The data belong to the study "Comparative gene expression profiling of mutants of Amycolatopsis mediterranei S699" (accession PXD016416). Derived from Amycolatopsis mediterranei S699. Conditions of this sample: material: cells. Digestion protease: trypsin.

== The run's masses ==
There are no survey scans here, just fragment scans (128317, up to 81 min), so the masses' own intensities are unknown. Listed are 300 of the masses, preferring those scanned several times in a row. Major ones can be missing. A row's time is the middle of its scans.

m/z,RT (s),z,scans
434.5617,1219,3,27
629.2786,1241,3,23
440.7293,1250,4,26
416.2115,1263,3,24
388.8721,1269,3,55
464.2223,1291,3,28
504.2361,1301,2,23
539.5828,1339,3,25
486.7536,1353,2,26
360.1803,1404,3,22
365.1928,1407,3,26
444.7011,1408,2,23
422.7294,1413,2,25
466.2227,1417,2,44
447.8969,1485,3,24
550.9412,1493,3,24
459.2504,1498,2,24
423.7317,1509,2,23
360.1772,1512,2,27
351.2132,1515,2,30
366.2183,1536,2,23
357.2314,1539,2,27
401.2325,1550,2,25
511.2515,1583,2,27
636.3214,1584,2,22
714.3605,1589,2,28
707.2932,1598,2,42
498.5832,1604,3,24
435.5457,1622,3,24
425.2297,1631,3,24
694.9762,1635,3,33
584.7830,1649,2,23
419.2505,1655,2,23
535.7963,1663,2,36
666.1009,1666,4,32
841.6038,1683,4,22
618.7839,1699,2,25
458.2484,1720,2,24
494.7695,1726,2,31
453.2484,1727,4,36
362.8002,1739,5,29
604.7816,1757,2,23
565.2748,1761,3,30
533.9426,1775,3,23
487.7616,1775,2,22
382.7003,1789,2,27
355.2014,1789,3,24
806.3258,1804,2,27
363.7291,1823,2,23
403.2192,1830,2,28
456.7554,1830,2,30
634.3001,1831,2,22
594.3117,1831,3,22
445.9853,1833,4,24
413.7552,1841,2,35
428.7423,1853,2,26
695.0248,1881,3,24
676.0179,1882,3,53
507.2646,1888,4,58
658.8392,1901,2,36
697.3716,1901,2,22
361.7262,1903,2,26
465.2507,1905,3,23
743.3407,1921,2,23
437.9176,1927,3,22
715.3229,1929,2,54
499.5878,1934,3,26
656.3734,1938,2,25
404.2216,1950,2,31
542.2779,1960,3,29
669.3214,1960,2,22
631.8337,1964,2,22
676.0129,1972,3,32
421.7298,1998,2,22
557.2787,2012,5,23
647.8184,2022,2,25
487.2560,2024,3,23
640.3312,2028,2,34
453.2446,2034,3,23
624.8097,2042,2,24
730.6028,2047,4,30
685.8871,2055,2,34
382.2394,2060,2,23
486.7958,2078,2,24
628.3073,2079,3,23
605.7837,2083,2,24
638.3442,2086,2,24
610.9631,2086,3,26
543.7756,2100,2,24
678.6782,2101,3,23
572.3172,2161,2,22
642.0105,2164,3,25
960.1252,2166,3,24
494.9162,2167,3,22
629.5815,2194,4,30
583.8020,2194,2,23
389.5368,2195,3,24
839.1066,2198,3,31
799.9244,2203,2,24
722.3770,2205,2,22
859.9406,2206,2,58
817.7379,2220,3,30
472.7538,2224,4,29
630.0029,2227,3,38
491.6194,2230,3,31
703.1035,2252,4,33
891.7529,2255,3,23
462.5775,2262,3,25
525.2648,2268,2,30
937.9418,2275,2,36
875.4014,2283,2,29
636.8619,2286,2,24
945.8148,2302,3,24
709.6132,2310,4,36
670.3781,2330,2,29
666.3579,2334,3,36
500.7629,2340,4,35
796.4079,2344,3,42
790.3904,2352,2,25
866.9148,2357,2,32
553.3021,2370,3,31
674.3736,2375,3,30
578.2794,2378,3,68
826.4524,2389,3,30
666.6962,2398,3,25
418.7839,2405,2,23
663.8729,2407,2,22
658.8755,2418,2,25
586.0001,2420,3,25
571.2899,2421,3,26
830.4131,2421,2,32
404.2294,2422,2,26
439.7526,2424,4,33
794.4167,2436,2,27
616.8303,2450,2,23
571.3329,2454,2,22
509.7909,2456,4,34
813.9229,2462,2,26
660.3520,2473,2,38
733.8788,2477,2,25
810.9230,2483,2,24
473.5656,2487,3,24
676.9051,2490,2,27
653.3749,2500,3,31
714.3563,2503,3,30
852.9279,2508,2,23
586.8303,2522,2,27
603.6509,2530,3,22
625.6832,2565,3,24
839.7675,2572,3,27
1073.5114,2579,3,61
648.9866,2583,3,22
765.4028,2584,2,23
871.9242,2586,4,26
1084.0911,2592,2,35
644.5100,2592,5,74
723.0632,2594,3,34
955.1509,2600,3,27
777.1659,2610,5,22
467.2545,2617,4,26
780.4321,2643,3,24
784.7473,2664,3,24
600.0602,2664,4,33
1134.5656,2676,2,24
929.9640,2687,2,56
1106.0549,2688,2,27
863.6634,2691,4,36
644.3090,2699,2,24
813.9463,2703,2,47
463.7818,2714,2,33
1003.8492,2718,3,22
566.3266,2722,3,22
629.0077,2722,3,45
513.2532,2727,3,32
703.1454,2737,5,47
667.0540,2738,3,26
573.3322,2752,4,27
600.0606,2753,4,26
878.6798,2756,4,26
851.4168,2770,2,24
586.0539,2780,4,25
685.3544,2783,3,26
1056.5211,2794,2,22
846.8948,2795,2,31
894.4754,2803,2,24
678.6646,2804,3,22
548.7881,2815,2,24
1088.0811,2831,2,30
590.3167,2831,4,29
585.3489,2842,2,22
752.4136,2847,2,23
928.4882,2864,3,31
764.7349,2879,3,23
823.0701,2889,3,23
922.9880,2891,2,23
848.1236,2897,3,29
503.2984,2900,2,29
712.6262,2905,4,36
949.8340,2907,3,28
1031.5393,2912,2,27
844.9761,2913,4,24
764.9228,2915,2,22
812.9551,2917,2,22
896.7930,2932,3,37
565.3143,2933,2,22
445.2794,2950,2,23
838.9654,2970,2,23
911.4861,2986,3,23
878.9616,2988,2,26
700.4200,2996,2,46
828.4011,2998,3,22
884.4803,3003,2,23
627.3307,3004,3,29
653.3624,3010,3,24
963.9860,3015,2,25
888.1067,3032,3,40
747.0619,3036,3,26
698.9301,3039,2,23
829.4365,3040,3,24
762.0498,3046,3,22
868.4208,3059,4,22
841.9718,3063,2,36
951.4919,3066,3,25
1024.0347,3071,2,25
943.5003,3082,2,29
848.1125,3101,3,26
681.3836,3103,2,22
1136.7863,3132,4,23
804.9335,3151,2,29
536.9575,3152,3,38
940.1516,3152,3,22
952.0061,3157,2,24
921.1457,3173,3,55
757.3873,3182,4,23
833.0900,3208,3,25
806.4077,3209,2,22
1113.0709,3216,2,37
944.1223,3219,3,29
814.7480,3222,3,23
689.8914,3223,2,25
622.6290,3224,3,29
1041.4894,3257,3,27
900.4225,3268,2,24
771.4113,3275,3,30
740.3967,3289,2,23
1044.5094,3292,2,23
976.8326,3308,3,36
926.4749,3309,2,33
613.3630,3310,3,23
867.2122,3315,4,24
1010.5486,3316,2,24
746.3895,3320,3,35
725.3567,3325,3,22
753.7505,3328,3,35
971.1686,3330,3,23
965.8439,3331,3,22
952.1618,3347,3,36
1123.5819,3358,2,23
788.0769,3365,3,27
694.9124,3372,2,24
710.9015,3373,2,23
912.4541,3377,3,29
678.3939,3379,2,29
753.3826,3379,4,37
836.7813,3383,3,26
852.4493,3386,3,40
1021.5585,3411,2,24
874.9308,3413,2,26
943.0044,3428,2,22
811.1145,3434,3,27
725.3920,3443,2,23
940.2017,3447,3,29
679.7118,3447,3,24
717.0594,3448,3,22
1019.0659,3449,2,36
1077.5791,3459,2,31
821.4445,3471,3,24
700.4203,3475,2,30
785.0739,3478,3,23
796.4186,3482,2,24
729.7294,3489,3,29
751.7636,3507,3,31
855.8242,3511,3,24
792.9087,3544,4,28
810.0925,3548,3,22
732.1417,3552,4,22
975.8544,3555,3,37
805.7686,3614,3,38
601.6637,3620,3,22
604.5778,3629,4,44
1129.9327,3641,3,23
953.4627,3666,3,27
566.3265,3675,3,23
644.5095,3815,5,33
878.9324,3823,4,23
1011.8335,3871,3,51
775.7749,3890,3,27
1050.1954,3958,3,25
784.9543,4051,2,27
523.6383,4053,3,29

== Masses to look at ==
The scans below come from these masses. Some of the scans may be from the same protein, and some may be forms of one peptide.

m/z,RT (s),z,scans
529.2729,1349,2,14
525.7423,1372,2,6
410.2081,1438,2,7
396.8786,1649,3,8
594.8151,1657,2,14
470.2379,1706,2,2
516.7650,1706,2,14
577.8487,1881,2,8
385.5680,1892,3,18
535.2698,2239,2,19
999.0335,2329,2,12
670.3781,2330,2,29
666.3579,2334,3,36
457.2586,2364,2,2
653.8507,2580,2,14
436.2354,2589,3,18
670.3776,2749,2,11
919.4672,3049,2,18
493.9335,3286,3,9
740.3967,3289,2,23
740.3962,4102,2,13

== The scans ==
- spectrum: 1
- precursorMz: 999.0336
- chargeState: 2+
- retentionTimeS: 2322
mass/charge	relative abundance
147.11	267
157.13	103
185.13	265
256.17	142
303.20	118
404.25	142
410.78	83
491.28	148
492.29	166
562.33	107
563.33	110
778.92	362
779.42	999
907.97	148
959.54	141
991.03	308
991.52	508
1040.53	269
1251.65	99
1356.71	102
Top candidate: ALAADGANAQRPLWASTGVK [90%]
Protein: Transaldolase (tal, A0A9R0NVB3)
Explained peaks: y1 at 147.11, a2 at 157.13, b2 at 185.13, b3 at 256.17, y3 at 303.20, y4 at 404.25, y5 at 491.28, y6 at 562.33

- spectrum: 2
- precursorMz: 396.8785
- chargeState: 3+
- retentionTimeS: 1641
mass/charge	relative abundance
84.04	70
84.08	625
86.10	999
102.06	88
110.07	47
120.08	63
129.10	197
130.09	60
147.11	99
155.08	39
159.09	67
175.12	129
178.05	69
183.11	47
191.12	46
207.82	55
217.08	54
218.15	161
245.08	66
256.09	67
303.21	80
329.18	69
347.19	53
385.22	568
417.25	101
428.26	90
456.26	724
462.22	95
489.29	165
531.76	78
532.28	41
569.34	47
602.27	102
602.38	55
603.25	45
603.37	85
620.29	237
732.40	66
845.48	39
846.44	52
Top candidate: RLDAIGTDEAK [99%]
Protein: Transaldolase (tal, A0A9R0NVB3)
Explained peaks: immonium E-H2O at 84.04, immonium K-NH3 at 84.08, immonium L/I at 86.10, immonium E at 102.06, y1-H2O at 129.10, y1-NH3 at 130.09, y1 at 147.11, int(TD) at 217.08, y2 at 218.15, int(DE) at 245.08, y3-H2O at 329.18, y3 at 347.19, b3 at 385.22, a4 at 428.26, b4 at 456.26, y4 at 462.22, b5 at 569.34, y6-H2O at 602.27, y6-NH3 at 603.25, y6 at 620.29

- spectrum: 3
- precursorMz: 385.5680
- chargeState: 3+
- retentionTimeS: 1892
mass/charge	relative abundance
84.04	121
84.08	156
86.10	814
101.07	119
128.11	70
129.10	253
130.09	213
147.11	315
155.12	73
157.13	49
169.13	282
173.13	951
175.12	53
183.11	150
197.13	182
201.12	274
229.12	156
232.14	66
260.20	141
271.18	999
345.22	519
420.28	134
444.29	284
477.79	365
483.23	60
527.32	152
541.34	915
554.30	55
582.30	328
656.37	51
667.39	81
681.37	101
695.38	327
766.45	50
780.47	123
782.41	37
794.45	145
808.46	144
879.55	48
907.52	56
Top candidate: TVDRPNVLIK [99%]
Protein: Transaldolase (tal, A0A9R0NVB3)
Explained peaks: immonium K-NH3 at 84.08, immonium L/I at 86.10, y1-H2O at 129.10, y1-NH3 at 130.09, y1 at 147.11, a2 at 173.13, b2-H2O at 183.11, b2 at 201.12, y2 at 260.20, y7++ at 420.28, y8++ at 477.79, int(DRPN) at 483.23, y9++ at 527.32
Another precursor seems to contribute: LDPVIGR/2 at m/z 385.23, with y1 at 175.12, b2 at 229.12, y2 at 232.14, y3 at 345.22, y4 at 444.29, y5 at 541.34, y6 at 656.37

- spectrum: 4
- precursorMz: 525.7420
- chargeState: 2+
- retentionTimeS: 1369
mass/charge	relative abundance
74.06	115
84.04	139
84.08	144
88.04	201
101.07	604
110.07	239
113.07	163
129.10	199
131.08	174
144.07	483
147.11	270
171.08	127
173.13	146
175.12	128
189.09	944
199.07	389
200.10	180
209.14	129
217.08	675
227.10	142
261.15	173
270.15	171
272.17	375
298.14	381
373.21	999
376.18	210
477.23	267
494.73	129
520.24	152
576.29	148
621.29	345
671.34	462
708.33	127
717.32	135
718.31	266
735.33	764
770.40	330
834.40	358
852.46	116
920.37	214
Top candidate: DTVNTM(ox)PEK [99%]
Protein: Transaldolase (tal, A0A9R0NVB3)
Explained peaks: immonium T at 74.06, immonium E-H2O at 84.04, immonium K-NH3 at 84.08, a1 at 88.04, y1-H2O at 129.10, y1 at 147.11, a2 at 189.09, b2-H2O at 199.07, b2 at 217.08, int(PE) at 227.10, b3-H2O at 298.14, y3 at 373.21, y4 at 520.24, y5 at 621.29, y6-CH4SO at 671.34, y6-H2O at 717.32, y6-NH3 at 718.31, y6 at 735.33, y7-CH4SO at 770.40, y7 at 834.40

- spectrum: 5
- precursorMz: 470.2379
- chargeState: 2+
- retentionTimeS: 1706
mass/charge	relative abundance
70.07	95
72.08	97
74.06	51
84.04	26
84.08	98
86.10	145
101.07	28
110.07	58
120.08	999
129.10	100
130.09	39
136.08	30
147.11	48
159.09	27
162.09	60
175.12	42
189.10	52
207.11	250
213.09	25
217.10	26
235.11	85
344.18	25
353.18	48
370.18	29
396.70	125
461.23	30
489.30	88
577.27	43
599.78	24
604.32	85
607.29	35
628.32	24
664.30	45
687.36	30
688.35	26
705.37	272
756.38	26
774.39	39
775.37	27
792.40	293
Top candidate: FSTDRWK [99%]
Protein: Transaldolase (tal, A0A9R0NVB3)
Explained peaks: immonium T at 74.06, immonium K-NH3 at 84.08, immonium F at 120.08, y1-H2O at 129.10, y1-NH3 at 130.09, y1 at 147.11, immonium W at 159.09, a2 at 207.11, b2-H2O at 217.10, b2 at 235.11, y5-H2O++ at 344.18, y5++ at 353.18, y6++ at 396.70, p-H2O++ at 461.23, y3 at 489.30, y4 at 604.32, b5 at 607.29, y5-H2O at 687.36, y5-NH3 at 688.35, y5 at 705.37, y6-H2O at 774.39, y6-NH3 at 775.37, y6 at 792.40

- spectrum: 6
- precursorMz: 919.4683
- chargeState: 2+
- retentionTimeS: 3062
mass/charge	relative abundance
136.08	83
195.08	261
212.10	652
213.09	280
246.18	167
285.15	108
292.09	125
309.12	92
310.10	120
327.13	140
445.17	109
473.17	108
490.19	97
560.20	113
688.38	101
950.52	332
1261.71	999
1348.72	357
Top candidate: NPDYSPTLYVDDLVVK [90%]
Protein: Transaldolase (tal, A0A9R0NVB3)
Explained peaks: immonium Y at 136.08, b2-NH3 at 195.08, b2 at 212.10, int(PD) at 213.09, y2 at 246.18, b3-H2O at 309.12, b3-NH3 at 310.10, b3 at 327.13, b4-NH3 at 473.17, b4 at 490.19, b5-NH3 at 560.20, y6 at 688.38, y8 at 950.52, y11 at 1261.71, y12 at 1348.72

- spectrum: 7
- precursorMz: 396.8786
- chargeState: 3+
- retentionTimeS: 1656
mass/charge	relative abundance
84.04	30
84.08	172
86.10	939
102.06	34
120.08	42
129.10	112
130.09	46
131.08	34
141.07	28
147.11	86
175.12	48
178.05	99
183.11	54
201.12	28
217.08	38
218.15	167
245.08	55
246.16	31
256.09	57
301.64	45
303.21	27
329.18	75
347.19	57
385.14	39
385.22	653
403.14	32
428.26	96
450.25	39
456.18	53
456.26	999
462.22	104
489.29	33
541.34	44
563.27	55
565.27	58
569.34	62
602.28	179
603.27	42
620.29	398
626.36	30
The same precursor as scan 2 and at about the same time. The peaks in common include scan 2's b3, b4, b5, y1, y2, y3, y4 and y6.
Top candidate: RLDAIGTDEAK [99%]
Protein: Transaldolase (tal, A0A9R0NVB3)
Explained peaks: immonium E-H2O at 84.04, immonium K-NH3 at 84.08, immonium L/I at 86.10, immonium E at 102.06, y1-H2O at 129.10, y1-NH3 at 130.09, y1 at 147.11, y2-NH3 at 201.12, int(TD) at 217.08, y2 at 218.15, int(DE) at 245.08, y6-H2O++ at 301.64, y3-H2O at 329.18, y3 at 347.19, b3 at 385.22, int(GTDE) at 403.14, a4 at 428.26, b4 at 456.26, y4 at 462.22, a5 at 541.34, y5 at 563.27, b5 at 569.34, y6-H2O at 602.28, y6 at 620.29, b6 at 626.36

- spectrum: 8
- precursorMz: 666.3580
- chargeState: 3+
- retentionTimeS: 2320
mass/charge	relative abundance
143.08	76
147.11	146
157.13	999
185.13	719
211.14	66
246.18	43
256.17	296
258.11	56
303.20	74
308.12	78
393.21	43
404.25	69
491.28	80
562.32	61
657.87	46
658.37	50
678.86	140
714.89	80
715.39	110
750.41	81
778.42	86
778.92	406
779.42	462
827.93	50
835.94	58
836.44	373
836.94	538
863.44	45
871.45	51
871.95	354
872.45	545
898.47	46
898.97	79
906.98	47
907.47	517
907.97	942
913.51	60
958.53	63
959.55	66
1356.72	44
The same neutral mass as scan 1, at another charge and at about the same time. Shared peaks include that scan's b2, b3, y1, y3, y4, y5 and y6.
Top candidate: ALAADGANAQRPLWASTGVK [99%]
Protein: Transaldolase (tal, A0A9R0NVB3)
Explained peaks: y1 at 147.11, a2 at 157.13, b2 at 185.13, y2 at 246.18, b3 at 256.17, int(AAD) at 258.11, y3 at 303.20, y4 at 404.25, y5 at 491.28, y6 at 562.32, y15++ at 778.42, y16++ at 835.94, y17++ at 871.45, y9 at 958.53

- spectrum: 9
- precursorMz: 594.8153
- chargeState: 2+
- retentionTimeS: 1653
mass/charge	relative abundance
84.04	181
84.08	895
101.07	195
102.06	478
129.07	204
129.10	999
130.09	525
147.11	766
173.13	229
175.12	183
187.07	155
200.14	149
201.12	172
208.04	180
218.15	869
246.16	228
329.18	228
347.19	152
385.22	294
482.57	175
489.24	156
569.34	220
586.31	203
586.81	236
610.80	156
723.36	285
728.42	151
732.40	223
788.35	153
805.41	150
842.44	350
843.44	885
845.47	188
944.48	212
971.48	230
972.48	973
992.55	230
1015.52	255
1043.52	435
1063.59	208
Same neutral mass as scan 7, at another charge and at about the same time. Shared peaks include that scan's b3, b5, y1, y2 and y3.
Top candidate: RLDAIGTDEAK [99%]
Protein: Transaldolase (tal, A0A9R0NVB3)
Explained peaks: immonium E-H2O at 84.04, immonium K-NH3 at 84.08, immonium E at 102.06, y1-H2O at 129.10, y1-NH3 at 130.09, y1 at 147.11, y2-H2O at 200.14, y2-NH3 at 201.12, y2 at 218.15, y3-H2O at 329.18, y3 at 347.19, b3 at 385.22, b5 at 569.34, b8 at 842.44, b9 at 971.48

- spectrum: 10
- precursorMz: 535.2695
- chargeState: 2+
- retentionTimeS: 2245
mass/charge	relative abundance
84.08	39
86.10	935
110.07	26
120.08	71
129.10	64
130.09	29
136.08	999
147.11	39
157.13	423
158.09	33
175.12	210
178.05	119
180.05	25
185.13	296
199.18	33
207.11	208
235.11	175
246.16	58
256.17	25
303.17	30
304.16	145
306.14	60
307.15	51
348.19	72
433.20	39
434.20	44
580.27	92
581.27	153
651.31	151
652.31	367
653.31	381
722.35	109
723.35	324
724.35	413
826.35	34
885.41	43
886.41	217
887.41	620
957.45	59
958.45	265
Top candidate: LAYAAFEER [99%]
Protein: Transaldolase (tal, A0A9R0NVB3)
Explained peaks: immonium L/I at 86.10, immonium F at 120.08, immonium Y at 136.08, a2 at 157.13, y1-NH3 at 158.09, y1 at 175.12, b2 at 185.13, int(AY-CO) at 207.11, int(AY) at 235.11, y2 at 304.16, b3 at 348.19, y3 at 433.20, y7-H2O++ at 434.20, y4 at 580.27, y5 at 651.31, y6 at 722.35, y7 at 885.41

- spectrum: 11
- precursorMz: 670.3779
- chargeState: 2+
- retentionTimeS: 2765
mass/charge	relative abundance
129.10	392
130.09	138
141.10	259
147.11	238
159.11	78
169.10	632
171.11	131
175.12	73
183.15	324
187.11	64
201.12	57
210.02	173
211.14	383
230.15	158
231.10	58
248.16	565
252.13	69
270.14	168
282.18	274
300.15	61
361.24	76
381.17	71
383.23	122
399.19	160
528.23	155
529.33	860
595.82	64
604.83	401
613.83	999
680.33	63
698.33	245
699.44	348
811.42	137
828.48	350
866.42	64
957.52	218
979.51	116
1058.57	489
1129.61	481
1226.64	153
Top candidate: IPATEEGLPAITK [99%]
Protein: Transaldolase (tal, A0A9R0NVB3)
Explained peaks: y1-H2O at 129.10, y1-NH3 at 130.09, int(PA-CO) at 141.10, y1 at 147.11, int(PA) at 169.10, int(GL) at 171.11, a2 at 183.15, b2 at 211.14, y2-H2O at 230.15, int(TE) at 231.10, y2 at 248.16, int(PAT-H2O) at 252.13, int(PAT) at 270.14, b3 at 282.18, int(EGL) at 300.15, y3 at 361.24, b4 at 383.23, int(PATE) at 399.19, int(PATEE) at 528.23, y5 at 529.33, y12-H2O++ at 604.83, y12++ at 613.83, b7-H2O at 680.33, b7 at 698.33, y7 at 699.44, b8 at 811.42, y8 at 828.48, y9 at 957.52, b10 at 979.51, y10 at 1058.57, y11 at 1129.61

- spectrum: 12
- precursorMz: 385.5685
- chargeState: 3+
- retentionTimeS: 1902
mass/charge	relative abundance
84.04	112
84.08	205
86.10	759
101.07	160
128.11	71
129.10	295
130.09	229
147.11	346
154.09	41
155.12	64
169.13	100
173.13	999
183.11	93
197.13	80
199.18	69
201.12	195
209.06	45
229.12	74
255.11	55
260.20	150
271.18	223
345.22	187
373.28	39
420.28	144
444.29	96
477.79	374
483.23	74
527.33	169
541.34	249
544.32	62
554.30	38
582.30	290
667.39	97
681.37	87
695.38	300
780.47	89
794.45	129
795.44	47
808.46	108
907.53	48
Same precursor as scan 3 and at about the same time. The peaks in common include scan 3's b2, y1, y2, y7++, y8++ and y9++.
Top candidate: TVDRPNVLIK [99%]
Protein: Transaldolase (tal, A0A9R0NVB3)
Explained peaks: immonium K-NH3 at 84.08, immonium L/I at 86.10, y1-H2O at 129.10, y1-NH3 at 130.09, y1 at 147.11, a2 at 173.13, b2-H2O at 183.11, b2 at 201.12, y2 at 260.20, y3 at 373.28, y7++ at 420.28, y8++ at 477.79, int(DRPN) at 483.23, y9++ at 527.33

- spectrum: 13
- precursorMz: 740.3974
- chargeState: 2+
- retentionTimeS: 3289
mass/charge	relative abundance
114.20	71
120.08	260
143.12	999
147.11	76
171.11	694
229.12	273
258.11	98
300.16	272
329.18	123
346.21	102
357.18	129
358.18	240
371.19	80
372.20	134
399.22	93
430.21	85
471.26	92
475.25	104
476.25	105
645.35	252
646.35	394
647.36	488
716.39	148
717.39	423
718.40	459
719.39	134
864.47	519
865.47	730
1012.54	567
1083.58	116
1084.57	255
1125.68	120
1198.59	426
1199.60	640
Top candidate: AVIDAFFAGLEQAK [99%]
Protein: Transaldolase (tal, A0A9R0NVB3)
Explained peaks: immonium F at 120.08, a2 at 143.12, y1 at 147.11, b2 at 171.11, int(IDA) at 300.16, y3-NH3 at 329.18, y3 at 346.21, int(LEQ) at 371.19, b4 at 399.22, y4 at 475.25, y6 at 645.35, y7 at 716.39

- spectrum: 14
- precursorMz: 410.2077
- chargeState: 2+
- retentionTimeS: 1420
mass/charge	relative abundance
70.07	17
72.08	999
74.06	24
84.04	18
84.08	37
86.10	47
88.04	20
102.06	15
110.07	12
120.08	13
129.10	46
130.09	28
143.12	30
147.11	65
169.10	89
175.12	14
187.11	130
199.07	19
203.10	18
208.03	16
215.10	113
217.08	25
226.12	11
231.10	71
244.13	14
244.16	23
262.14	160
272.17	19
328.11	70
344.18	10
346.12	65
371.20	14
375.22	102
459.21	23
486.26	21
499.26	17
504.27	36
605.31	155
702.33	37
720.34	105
Top candidate: VDTEIDK [99%]
Protein: Transaldolase (tal, A0A9R0NVB3)
Explained peaks: immonium V at 72.08, immonium T at 74.06, immonium E-H2O at 84.04, immonium K-NH3 at 84.08, immonium L/I at 86.10, immonium D at 88.04, immonium E at 102.06, y1-H2O at 129.10, y1-NH3 at 130.09, y1 at 147.11, a2 at 187.11, int(DT-H2O) at 199.07, int(TE-CO) at 203.10, b2 at 215.10, int(DT) at 217.08, int(TE) at 231.10, y2-H2O at 244.13, y2 at 262.14, int(DTE-H2O) at 328.11, int(DTE) at 346.12, y3 at 375.22, int(DTEI) at 459.21, y4-H2O at 486.26, y4 at 504.27, y5 at 605.31, y6-H2O at 702.33, y6 at 720.34

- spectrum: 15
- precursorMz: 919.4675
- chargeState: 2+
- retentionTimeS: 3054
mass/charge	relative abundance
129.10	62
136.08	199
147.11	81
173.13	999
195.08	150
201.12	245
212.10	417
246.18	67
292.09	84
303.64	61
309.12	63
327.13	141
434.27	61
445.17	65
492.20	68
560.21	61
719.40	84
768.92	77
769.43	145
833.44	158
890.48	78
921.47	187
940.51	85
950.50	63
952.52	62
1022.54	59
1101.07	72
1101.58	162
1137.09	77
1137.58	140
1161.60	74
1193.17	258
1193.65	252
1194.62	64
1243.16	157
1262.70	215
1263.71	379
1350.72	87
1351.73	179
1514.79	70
Same precursor as scan 6 and at about the same time. The peaks in common include that scan's b2, b3 and y2.
Top candidate: NPDYSPTLYVDDLVVK [90%]
Protein: Transaldolase (tal, A0A9R0NVB3)
Explained peaks: y1-H2O at 129.10, immonium Y at 136.08, y1 at 147.11, b2-NH3 at 195.08, b2 at 212.10, y2 at 246.18, b3-H2O at 309.12, b3 at 327.13

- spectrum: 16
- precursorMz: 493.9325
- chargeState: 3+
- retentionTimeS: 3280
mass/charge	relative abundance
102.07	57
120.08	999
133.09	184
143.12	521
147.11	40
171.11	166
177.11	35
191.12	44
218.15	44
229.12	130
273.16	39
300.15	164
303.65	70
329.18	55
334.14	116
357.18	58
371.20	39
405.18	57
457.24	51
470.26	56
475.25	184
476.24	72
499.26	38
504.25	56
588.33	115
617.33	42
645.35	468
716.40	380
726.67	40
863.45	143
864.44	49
Same neutral mass as scan 13, at another charge and at about the same time. Shared peaks include scan 13's b2, y1, y4, y6 and y7.
Top candidate: AVIDAFFAGLEQAK [99%]
Protein: Transaldolase (tal, A0A9R0NVB3)
Explained peaks: immonium F at 120.08, a2 at 143.12, y1 at 147.11, b2 at 171.11, y2 at 218.15, int(ID) at 229.12, int(IDA) at 300.15, y3-NH3 at 329.18, int(DAF) at 334.14, y4-H2O at 457.24, b5 at 470.26, y4 at 475.25, y5 at 588.33, b6 at 617.33, y6 at 645.35, y7 at 716.40, y8 at 863.45

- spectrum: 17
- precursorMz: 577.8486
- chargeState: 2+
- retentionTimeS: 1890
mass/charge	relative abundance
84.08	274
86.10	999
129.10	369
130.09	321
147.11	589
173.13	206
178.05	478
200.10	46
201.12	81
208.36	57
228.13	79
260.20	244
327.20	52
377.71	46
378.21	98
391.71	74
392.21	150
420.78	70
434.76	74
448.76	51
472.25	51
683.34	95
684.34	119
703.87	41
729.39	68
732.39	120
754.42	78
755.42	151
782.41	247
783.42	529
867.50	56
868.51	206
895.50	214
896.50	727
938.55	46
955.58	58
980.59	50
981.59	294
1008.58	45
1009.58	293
The same neutral mass as scan 3, at another charge and at about the same time. Recurring here: that scan's b2, y1 and y2.
Top candidate: TVDRPNVLIK [99%]
Protein: Transaldolase (tal, A0A9R0NVB3)
Explained peaks: immonium K-NH3 at 84.08, immonium L/I at 86.10, y1-H2O at 129.10, y1-NH3 at 130.09, y1 at 147.11, a2 at 173.13, b2 at 201.12, y2 at 260.20, int(NVL) at 327.20, b7++ at 391.71, b4 at 472.25, b6 at 683.34, a7 at 754.42, b7 at 782.41, a8 at 867.50, b8 at 895.50, a9 at 980.59, b9 at 1008.58

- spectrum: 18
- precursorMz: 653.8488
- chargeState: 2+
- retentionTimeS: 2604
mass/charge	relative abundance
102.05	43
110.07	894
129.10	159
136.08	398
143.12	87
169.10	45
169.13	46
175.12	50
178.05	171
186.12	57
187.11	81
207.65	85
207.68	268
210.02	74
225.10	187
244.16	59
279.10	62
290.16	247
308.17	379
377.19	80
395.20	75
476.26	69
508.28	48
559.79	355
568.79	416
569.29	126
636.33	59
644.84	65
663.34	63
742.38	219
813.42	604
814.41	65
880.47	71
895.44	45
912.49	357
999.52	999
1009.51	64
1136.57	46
Top candidate: GIHSVASFFVSR [99%]
Protein: Transaldolase (tal, A0A9R0NVB3)
Explained peaks: immonium H at 110.07, a2 at 143.12, int(SV-H2O) at 169.10, y1 at 175.12, int(SV) at 187.11, int(HS) at 225.10, b3-H2O at 290.16, b3 at 308.17, b4-H2O at 377.19, b4 at 395.20, b5-H2O at 476.26, y4 at 508.28, y10-H2O++ at 559.79, y10++ at 568.79, p-H2O++ at 644.84, y6 at 742.38, y7 at 813.42, y8 at 912.49, y9 at 999.52, y10 at 1136.57

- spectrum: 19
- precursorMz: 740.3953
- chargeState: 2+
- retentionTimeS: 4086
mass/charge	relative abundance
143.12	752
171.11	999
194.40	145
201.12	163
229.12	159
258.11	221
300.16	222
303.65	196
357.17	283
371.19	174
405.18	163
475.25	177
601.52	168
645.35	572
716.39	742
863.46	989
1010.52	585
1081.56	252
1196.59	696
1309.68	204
Same neutral mass as scan 16, at another charge, but 13 min later. Shared peaks include scan 16's b2, y4, y6, y7 and y8.
Top candidate: AVIDAFFAGLEQAK [99%]
Protein: Transaldolase (tal, A0A9R0NVB3)
Explained peaks: a2 at 143.12, b2 at 171.11, y2-NH3 at 201.12, int(ID) at 229.12, int(EQ) at 258.11, int(IDA) at 300.16, y4 at 475.25, y6 at 645.35, y7 at 716.39, y8 at 863.46, y9 at 1010.52, y10 at 1081.56, y11 at 1196.59, y12 at 1309.68

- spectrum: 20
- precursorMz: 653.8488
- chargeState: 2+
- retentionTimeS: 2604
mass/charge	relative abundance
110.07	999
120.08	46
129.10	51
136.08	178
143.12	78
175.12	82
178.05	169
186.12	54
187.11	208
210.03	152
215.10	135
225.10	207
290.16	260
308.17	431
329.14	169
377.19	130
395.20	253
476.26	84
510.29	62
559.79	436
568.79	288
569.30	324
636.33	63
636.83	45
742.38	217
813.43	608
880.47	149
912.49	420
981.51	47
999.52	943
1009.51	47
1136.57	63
The same precursor as scan 18 and at about the same time. Recurring here: scan 18's b4, y1, y6, y7, y8, y9, y10 and y10++.
Top candidate: GIHSVASFFVSR [99%]
Protein: Transaldolase (tal, A0A9R0NVB3)
Explained peaks: immonium H at 110.07, immonium F at 120.08, a2 at 143.12, y1 at 175.12, int(SV) at 187.11, int(HS) at 225.10, b3-H2O at 290.16, b3 at 308.17, b4-H2O at 377.19, b4 at 395.20, b5-H2O at 476.26, y10-H2O++ at 559.79, y10++ at 568.79, y10++ 13C at 569.30, y6 at 742.38, y7 at 813.43, y8 at 912.49, y9-H2O at 981.51, y9 at 999.52, y10 at 1136.57

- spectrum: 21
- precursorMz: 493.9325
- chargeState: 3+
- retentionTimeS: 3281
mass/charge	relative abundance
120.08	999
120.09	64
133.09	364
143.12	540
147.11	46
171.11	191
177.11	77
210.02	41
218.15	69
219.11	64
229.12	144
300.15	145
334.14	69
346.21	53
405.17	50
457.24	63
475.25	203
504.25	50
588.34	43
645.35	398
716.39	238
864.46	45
The same precursor as scan 16 and at about the same time. Recurring here: scan 16's b2, y1, y2, y4, y5, y6 and y7.
Top candidate: AVIDAFFAGLEQAK [99%]
Protein: Transaldolase (tal, A0A9R0NVB3)
Explained peaks: immonium F at 120.08, a2 at 143.12, y1 at 147.11, b2 at 171.11, y2 at 218.15, int(AF) at 219.11, int(ID) at 229.12, int(IDA) at 300.15, int(DAF) at 334.14, y3 at 346.21, y4-H2O at 457.24, y4 at 475.25, y5 at 588.34, y6 at 645.35, y7 at 716.39

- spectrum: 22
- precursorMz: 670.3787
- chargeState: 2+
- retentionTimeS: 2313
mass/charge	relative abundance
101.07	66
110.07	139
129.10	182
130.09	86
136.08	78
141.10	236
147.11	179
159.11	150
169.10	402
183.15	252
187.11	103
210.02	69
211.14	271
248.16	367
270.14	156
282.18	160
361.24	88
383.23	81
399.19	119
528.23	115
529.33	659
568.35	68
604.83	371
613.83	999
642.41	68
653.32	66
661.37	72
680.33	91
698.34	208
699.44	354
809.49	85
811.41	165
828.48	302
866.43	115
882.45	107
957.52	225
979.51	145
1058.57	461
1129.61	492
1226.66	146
The same precursor as scan 11, but 8 min earlier. The peaks in common include scan 11's y3, y5, y7, y8, y9, y10, y11 and y12++.
Top candidate: IPATEEGLPAITK [99%]
Protein: Transaldolase (tal, A0A9R0NVB3)
Explained peaks: y1-H2O at 129.10, y1-NH3 at 130.09, int(PA-CO) at 141.10, y1 at 147.11, int(PA) at 169.10, a2 at 183.15, b2 at 211.14, y2 at 248.16, int(PAT) at 270.14, b3 at 282.18, y3 at 361.24, b4 at 383.23, int(PATE) at 399.19, int(PATEE) at 528.23, y5 at 529.33, y12-H2O++ at 604.83, y12++ at 613.83, y6 at 642.41, p-H2O++ at 661.37, b7-H2O at 680.33, b7 at 698.34, y7 at 699.44, b8 at 811.41, y8 at 828.48, y9 at 957.52, b10 at 979.51, y10 at 1058.57, y11 at 1129.61, y12 at 1226.66

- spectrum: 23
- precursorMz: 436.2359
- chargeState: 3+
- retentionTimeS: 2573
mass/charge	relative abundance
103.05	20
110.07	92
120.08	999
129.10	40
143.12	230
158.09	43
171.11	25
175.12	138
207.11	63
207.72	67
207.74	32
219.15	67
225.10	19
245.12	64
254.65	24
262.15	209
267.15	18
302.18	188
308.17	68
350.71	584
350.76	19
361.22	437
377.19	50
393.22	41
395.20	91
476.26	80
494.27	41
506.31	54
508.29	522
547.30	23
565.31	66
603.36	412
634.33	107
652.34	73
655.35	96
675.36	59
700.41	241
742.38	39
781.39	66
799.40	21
The same neutral mass as scan 18, at another charge. Recurring here: that scan's b3, b4, y1, y4 and y6.
Top candidate: GIHSVASFFVSR [99%]
Protein: Transaldolase (tal, A0A9R0NVB3)
Explained peaks: immonium H at 110.07, immonium F at 120.08, a2 at 143.12, y1-NH3 at 158.09, b2 at 171.11, y1 at 175.12, int(HS) at 225.10, y2-NH3 at 245.12, y4++ at 254.65, y2 at 262.15, b3 at 308.17, y3 at 361.22, b4-H2O at 377.19, b4 at 395.20, b5-H2O at 476.26, b5 at 494.27, y4 at 508.29, b6-H2O at 547.30, b6 at 565.31, b7-H2O at 634.33, b7 at 652.34, y5 at 655.35, y6 at 742.38, b8-H2O at 781.39

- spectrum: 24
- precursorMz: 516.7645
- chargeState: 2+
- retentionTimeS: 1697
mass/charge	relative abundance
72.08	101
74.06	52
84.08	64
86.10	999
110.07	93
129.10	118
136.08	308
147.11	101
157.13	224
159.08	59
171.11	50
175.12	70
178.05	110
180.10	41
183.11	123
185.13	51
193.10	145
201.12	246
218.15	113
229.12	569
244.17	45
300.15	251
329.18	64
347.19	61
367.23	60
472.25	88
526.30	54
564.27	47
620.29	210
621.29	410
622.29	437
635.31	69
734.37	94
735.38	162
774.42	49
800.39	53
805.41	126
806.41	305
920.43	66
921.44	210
Against scan 2, the neutral mass is about 156.10 Da lighter. Recurring here: that scan's y1, y2, y3 and y6. Moved by the same mass: that scan's b3 to 229.12 (b2 here), b4 to 300.15 (b3 here).
Top candidate: LDAIGTDEAK [99%]
Protein: Transaldolase (tal, A0A9R0NVB3)
Explained peaks: immonium T at 74.06, immonium K-NH3 at 84.08, immonium L/I at 86.10, y1-H2O at 129.10, y1 at 147.11, int(AI-CO) at 157.13, int(GT) at 159.08, int(IG) at 171.11, int(AI) at 185.13, a2 at 201.12, y2 at 218.15, b2 at 229.12, b3 at 300.15, y3-H2O at 329.18, y3 at 347.19, y6 at 620.29

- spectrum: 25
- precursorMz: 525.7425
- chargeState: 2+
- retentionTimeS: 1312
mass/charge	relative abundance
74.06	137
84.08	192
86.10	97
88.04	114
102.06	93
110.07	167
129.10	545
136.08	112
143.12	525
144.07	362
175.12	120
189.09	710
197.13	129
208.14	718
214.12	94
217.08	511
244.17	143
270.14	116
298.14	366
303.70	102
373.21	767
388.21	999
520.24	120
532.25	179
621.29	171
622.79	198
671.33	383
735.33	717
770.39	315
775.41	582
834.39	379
Same precursor as scan 4. The peaks in common include that scan's b2, y3, y4, y5, y6 and y7.
Top candidate: DTVNTM(ox)PEK [99%]
Protein: Transaldolase (tal, A0A9R0NVB3)
Explained peaks: immonium T at 74.06, immonium K-NH3 at 84.08, a1 at 88.04, immonium E at 102.06, y1-H2O at 129.10, a2 at 189.09, b2 at 217.08, b3-H2O at 298.14, y3 at 373.21, y4 at 520.24, y5 at 621.29, y6-CH4SO at 671.33, y6 at 735.33, y7 at 834.39

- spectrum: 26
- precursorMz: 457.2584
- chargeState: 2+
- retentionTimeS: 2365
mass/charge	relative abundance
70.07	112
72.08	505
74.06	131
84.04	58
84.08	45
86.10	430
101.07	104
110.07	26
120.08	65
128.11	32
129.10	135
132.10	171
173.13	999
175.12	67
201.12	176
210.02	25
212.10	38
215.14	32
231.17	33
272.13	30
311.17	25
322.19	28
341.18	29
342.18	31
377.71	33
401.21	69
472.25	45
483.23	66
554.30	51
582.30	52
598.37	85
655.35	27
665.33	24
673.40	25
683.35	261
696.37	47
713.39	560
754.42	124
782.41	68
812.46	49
Against scan 17, this peptide measures about 241.18 Da lighter. Recurring here: scan 17's b2, b4, b6 and b7.
Top candidate: TVDRPNVL [99%]
Protein: Transaldolase (tal, A0A9R0NVB3)
Explained peaks: immonium P at 70.07, immonium V at 72.08, a1 at 74.06, immonium L/I at 86.10, y1 at 132.10, a2 at 173.13, b2 at 201.12, int(PN) at 212.10, y2 at 231.17, int(DR) at 272.13, int(PNV) at 311.17, b6++ at 342.18, b4 at 472.25, int(DRPN) at 483.23, y5 at 598.37, a6 at 655.35, b6 at 683.35, y6-NH3 at 696.37, y6 at 713.39, a7 at 754.42, b7 at 782.41, y7 at 812.46

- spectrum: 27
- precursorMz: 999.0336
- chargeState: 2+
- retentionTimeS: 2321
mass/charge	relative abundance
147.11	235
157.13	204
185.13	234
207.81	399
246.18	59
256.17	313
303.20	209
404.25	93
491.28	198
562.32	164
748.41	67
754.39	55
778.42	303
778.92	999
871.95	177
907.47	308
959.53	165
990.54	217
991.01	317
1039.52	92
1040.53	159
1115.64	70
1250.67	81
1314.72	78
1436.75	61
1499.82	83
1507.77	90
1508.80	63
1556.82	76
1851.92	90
The same precursor as scan 1 and at about the same time. The peaks in common include that scan's b2, b3, y1, y3, y4, y5 and y6.
Top candidate: ALAADGANAQRPLWASTGVK [99%]
Protein: Transaldolase (tal, A0A9R0NVB3)
Explained peaks: y1 at 147.11, a2 at 157.13, b2 at 185.13, y2 at 246.18, b3 at 256.17, y3 at 303.20, y4 at 404.25, y5 at 491.28, y6 at 562.32, y7 at 748.41, y15++ at 778.42, p-NH3++ at 990.54, b11 at 1039.52

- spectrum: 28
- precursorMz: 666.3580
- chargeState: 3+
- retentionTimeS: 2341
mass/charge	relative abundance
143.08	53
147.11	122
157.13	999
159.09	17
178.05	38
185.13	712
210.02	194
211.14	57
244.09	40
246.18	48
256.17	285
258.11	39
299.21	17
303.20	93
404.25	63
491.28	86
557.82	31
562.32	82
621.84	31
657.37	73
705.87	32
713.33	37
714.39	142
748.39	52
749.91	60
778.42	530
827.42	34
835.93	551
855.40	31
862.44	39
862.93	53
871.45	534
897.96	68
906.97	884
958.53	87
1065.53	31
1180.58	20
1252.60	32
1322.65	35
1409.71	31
The same precursor as scan 8 and at about the same time. Recurring here: scan 8's y3, y4, y5, y6, y9, y15++, y16++ and y17++.
Top candidate: ALAADGANAQRPLWASTGVK [99%]
Protein: Transaldolase (tal, A0A9R0NVB3)
Explained peaks: int(AA) at 143.08, y1 at 147.11, a2 at 157.13, immonium W at 159.09, b2 at 185.13, int(PL) at 211.14, int(ADG) at 244.09, y2 at 246.18, b3 at 256.17, int(AAD) at 258.11, y3 at 303.20, y4 at 404.25, y5 at 491.28, y10++ at 557.82, y6 at 562.32, y11++ at 621.84, y12++ at 657.37, y13-NH3++ at 705.87, y13++ at 714.39, y7 at 748.39, y14++ at 749.91, y15++ at 778.42, y16-NH3++ at 827.42, y16++ at 835.93, y17-NH3++ at 862.93, y17++ at 871.45, y18-H2O++ at 897.96, y18++ at 906.97, y9 at 958.53

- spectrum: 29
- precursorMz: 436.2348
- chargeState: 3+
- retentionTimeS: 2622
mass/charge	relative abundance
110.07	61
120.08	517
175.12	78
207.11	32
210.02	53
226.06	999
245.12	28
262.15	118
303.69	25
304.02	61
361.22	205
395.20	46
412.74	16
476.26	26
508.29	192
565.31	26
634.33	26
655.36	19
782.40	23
The same neutral mass as scan 18, at another charge and at about the same time. Recurring here: scan 18's b4, y1 and y4.
Top candidate: GIHSVASFFVSR [99%]
Protein: Transaldolase (tal, A0A9R0NVB3)
Explained peaks: immonium H at 110.07, immonium F at 120.08, y1 at 175.12, y2-NH3 at 245.12, y2 at 262.15, y3 at 361.22, b4 at 395.20, b5-H2O at 476.26, y4 at 508.29, b6 at 565.31, b7-H2O at 634.33, y5 at 655.36

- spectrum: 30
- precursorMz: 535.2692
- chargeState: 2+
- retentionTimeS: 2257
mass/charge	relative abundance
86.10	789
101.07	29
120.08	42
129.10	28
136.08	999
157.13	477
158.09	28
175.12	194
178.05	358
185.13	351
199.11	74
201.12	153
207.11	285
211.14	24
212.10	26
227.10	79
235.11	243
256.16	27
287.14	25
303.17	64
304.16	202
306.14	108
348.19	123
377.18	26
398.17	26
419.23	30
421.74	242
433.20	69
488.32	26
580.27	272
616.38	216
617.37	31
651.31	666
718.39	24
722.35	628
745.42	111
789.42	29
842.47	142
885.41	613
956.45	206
Same precursor as scan 10 and at about the same time. Shared peaks include scan 10's b3, y1, y2, y3, y4, y5, y6 and y7.
Top candidate: LAYAAFEER [99%]
Protein: Transaldolase (tal, A0A9R0NVB3)
Explained peaks: immonium L/I at 86.10, immonium F at 120.08, immonium Y at 136.08, a2 at 157.13, y1-NH3 at 158.09, y1 at 175.12, b2 at 185.13, int(AY-CO) at 207.11, int(AY) at 235.11, y2-NH3 at 287.14, y2 at 304.16, int(AYA) at 306.14, b3 at 348.19, int(AYAA) at 377.18, b4 at 419.23, y3 at 433.20, y4 at 580.27, y5 at 651.31, y6 at 722.35, y7 at 885.41, y8 at 956.45

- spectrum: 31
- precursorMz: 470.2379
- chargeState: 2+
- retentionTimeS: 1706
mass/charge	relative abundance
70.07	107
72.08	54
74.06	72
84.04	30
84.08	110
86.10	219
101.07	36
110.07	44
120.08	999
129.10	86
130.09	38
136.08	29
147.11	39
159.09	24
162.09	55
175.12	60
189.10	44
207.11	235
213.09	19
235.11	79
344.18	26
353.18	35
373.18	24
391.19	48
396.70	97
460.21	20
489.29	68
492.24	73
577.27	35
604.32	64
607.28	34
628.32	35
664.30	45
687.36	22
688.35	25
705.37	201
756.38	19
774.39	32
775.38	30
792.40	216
The same precursor as scan 5 and at about the same time. Shared peaks include that scan's b5, y1, y3, y4, y5, y5++, y6 and y6++.
Top candidate: FSTDRWK [99%]
Protein: Transaldolase (tal, A0A9R0NVB3)
Explained peaks: immonium T at 74.06, immonium K-NH3 at 84.08, immonium F at 120.08, y1-H2O at 129.10, y1-NH3 at 130.09, y1 at 147.11, immonium W at 159.09, a2 at 207.11, b2 at 235.11, y5-H2O++ at 344.18, y5++ at 353.18, int(TDR) at 373.18, y6++ at 396.70, int(STDR) at 460.21, y3 at 489.29, y4 at 604.32, b5 at 607.28, y5-H2O at 687.36, y5-NH3 at 688.35, y5 at 705.37, y6-H2O at 774.39, y6-NH3 at 775.38, y6 at 792.40

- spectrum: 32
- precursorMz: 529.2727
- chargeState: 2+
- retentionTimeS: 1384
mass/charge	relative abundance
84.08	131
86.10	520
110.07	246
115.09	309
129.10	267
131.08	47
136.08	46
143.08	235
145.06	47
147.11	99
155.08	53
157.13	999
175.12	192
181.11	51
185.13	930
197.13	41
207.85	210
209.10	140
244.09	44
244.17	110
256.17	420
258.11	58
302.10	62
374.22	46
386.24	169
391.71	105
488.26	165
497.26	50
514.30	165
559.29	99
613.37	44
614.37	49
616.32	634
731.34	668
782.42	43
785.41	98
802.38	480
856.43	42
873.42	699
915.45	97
Top candidate: ALAADGANAQR [99%]
Protein: Transaldolase (tal, A0A9R0NVB3)
Explained peaks: immonium L/I at 86.10, int(AA-CO) at 115.09, int(AA) at 143.08, a2 at 157.13, y1 at 175.12, b2 at 185.13, int(ADG) at 244.09, b3 at 256.17, int(AAD) at 258.11, y3 at 374.22, y4 at 488.26, y5 at 559.29, y6 at 616.32, y7 at 731.34, y8 at 802.38, y9 at 873.42

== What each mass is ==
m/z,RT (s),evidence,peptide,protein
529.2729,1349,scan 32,ALAADGANAQR,tal
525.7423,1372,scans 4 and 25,DTVNTM(ox)PEK,tal
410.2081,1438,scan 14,VDTEIDK,tal
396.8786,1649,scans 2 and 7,RLDAIGTDEAK,tal
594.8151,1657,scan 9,RLDAIGTDEAK,tal
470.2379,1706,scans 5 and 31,FSTDRWK,tal
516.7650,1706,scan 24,LDAIGTDEAK,tal
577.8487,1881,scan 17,TVDRPNVLIK,tal
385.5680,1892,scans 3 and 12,TVDRPNVLIK,tal
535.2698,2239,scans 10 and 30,LAYAAFEER,tal
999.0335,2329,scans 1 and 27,ALAADGANAQRPLWASTGVK,tal
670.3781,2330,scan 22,IPATEEGLPAITK,tal
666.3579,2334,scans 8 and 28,ALAADGANAQRPLWASTGVK,tal
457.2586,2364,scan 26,TVDRPNVL,tal
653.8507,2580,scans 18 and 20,GIHSVASFFVSR,tal
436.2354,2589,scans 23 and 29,GIHSVASFFVSR,tal
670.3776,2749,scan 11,IPATEEGLPAITK,tal
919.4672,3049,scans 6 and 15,NPDYSPTLYVDDLVVK,tal
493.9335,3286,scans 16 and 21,AVIDAFFAGLEQAK,tal
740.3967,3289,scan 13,AVIDAFFAGLEQAK,tal
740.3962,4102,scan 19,AVIDAFFAGLEQAK,tal

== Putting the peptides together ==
- Scans 1, 2, 3, 4, 5, 6, 7, 8, 9, 10, 11, 12, 13, 14, 15, 16, 17, 18, 19, 20, 21, 22, 23, 24, 25, 26, 27, 28, 29, 30, 31 and 32: 14 peptides of Transaldolase (tal, A0A9R0NVB3). These scans cover residues 132-154, 175-188, 196-225 and 238-298 of its 370 residues.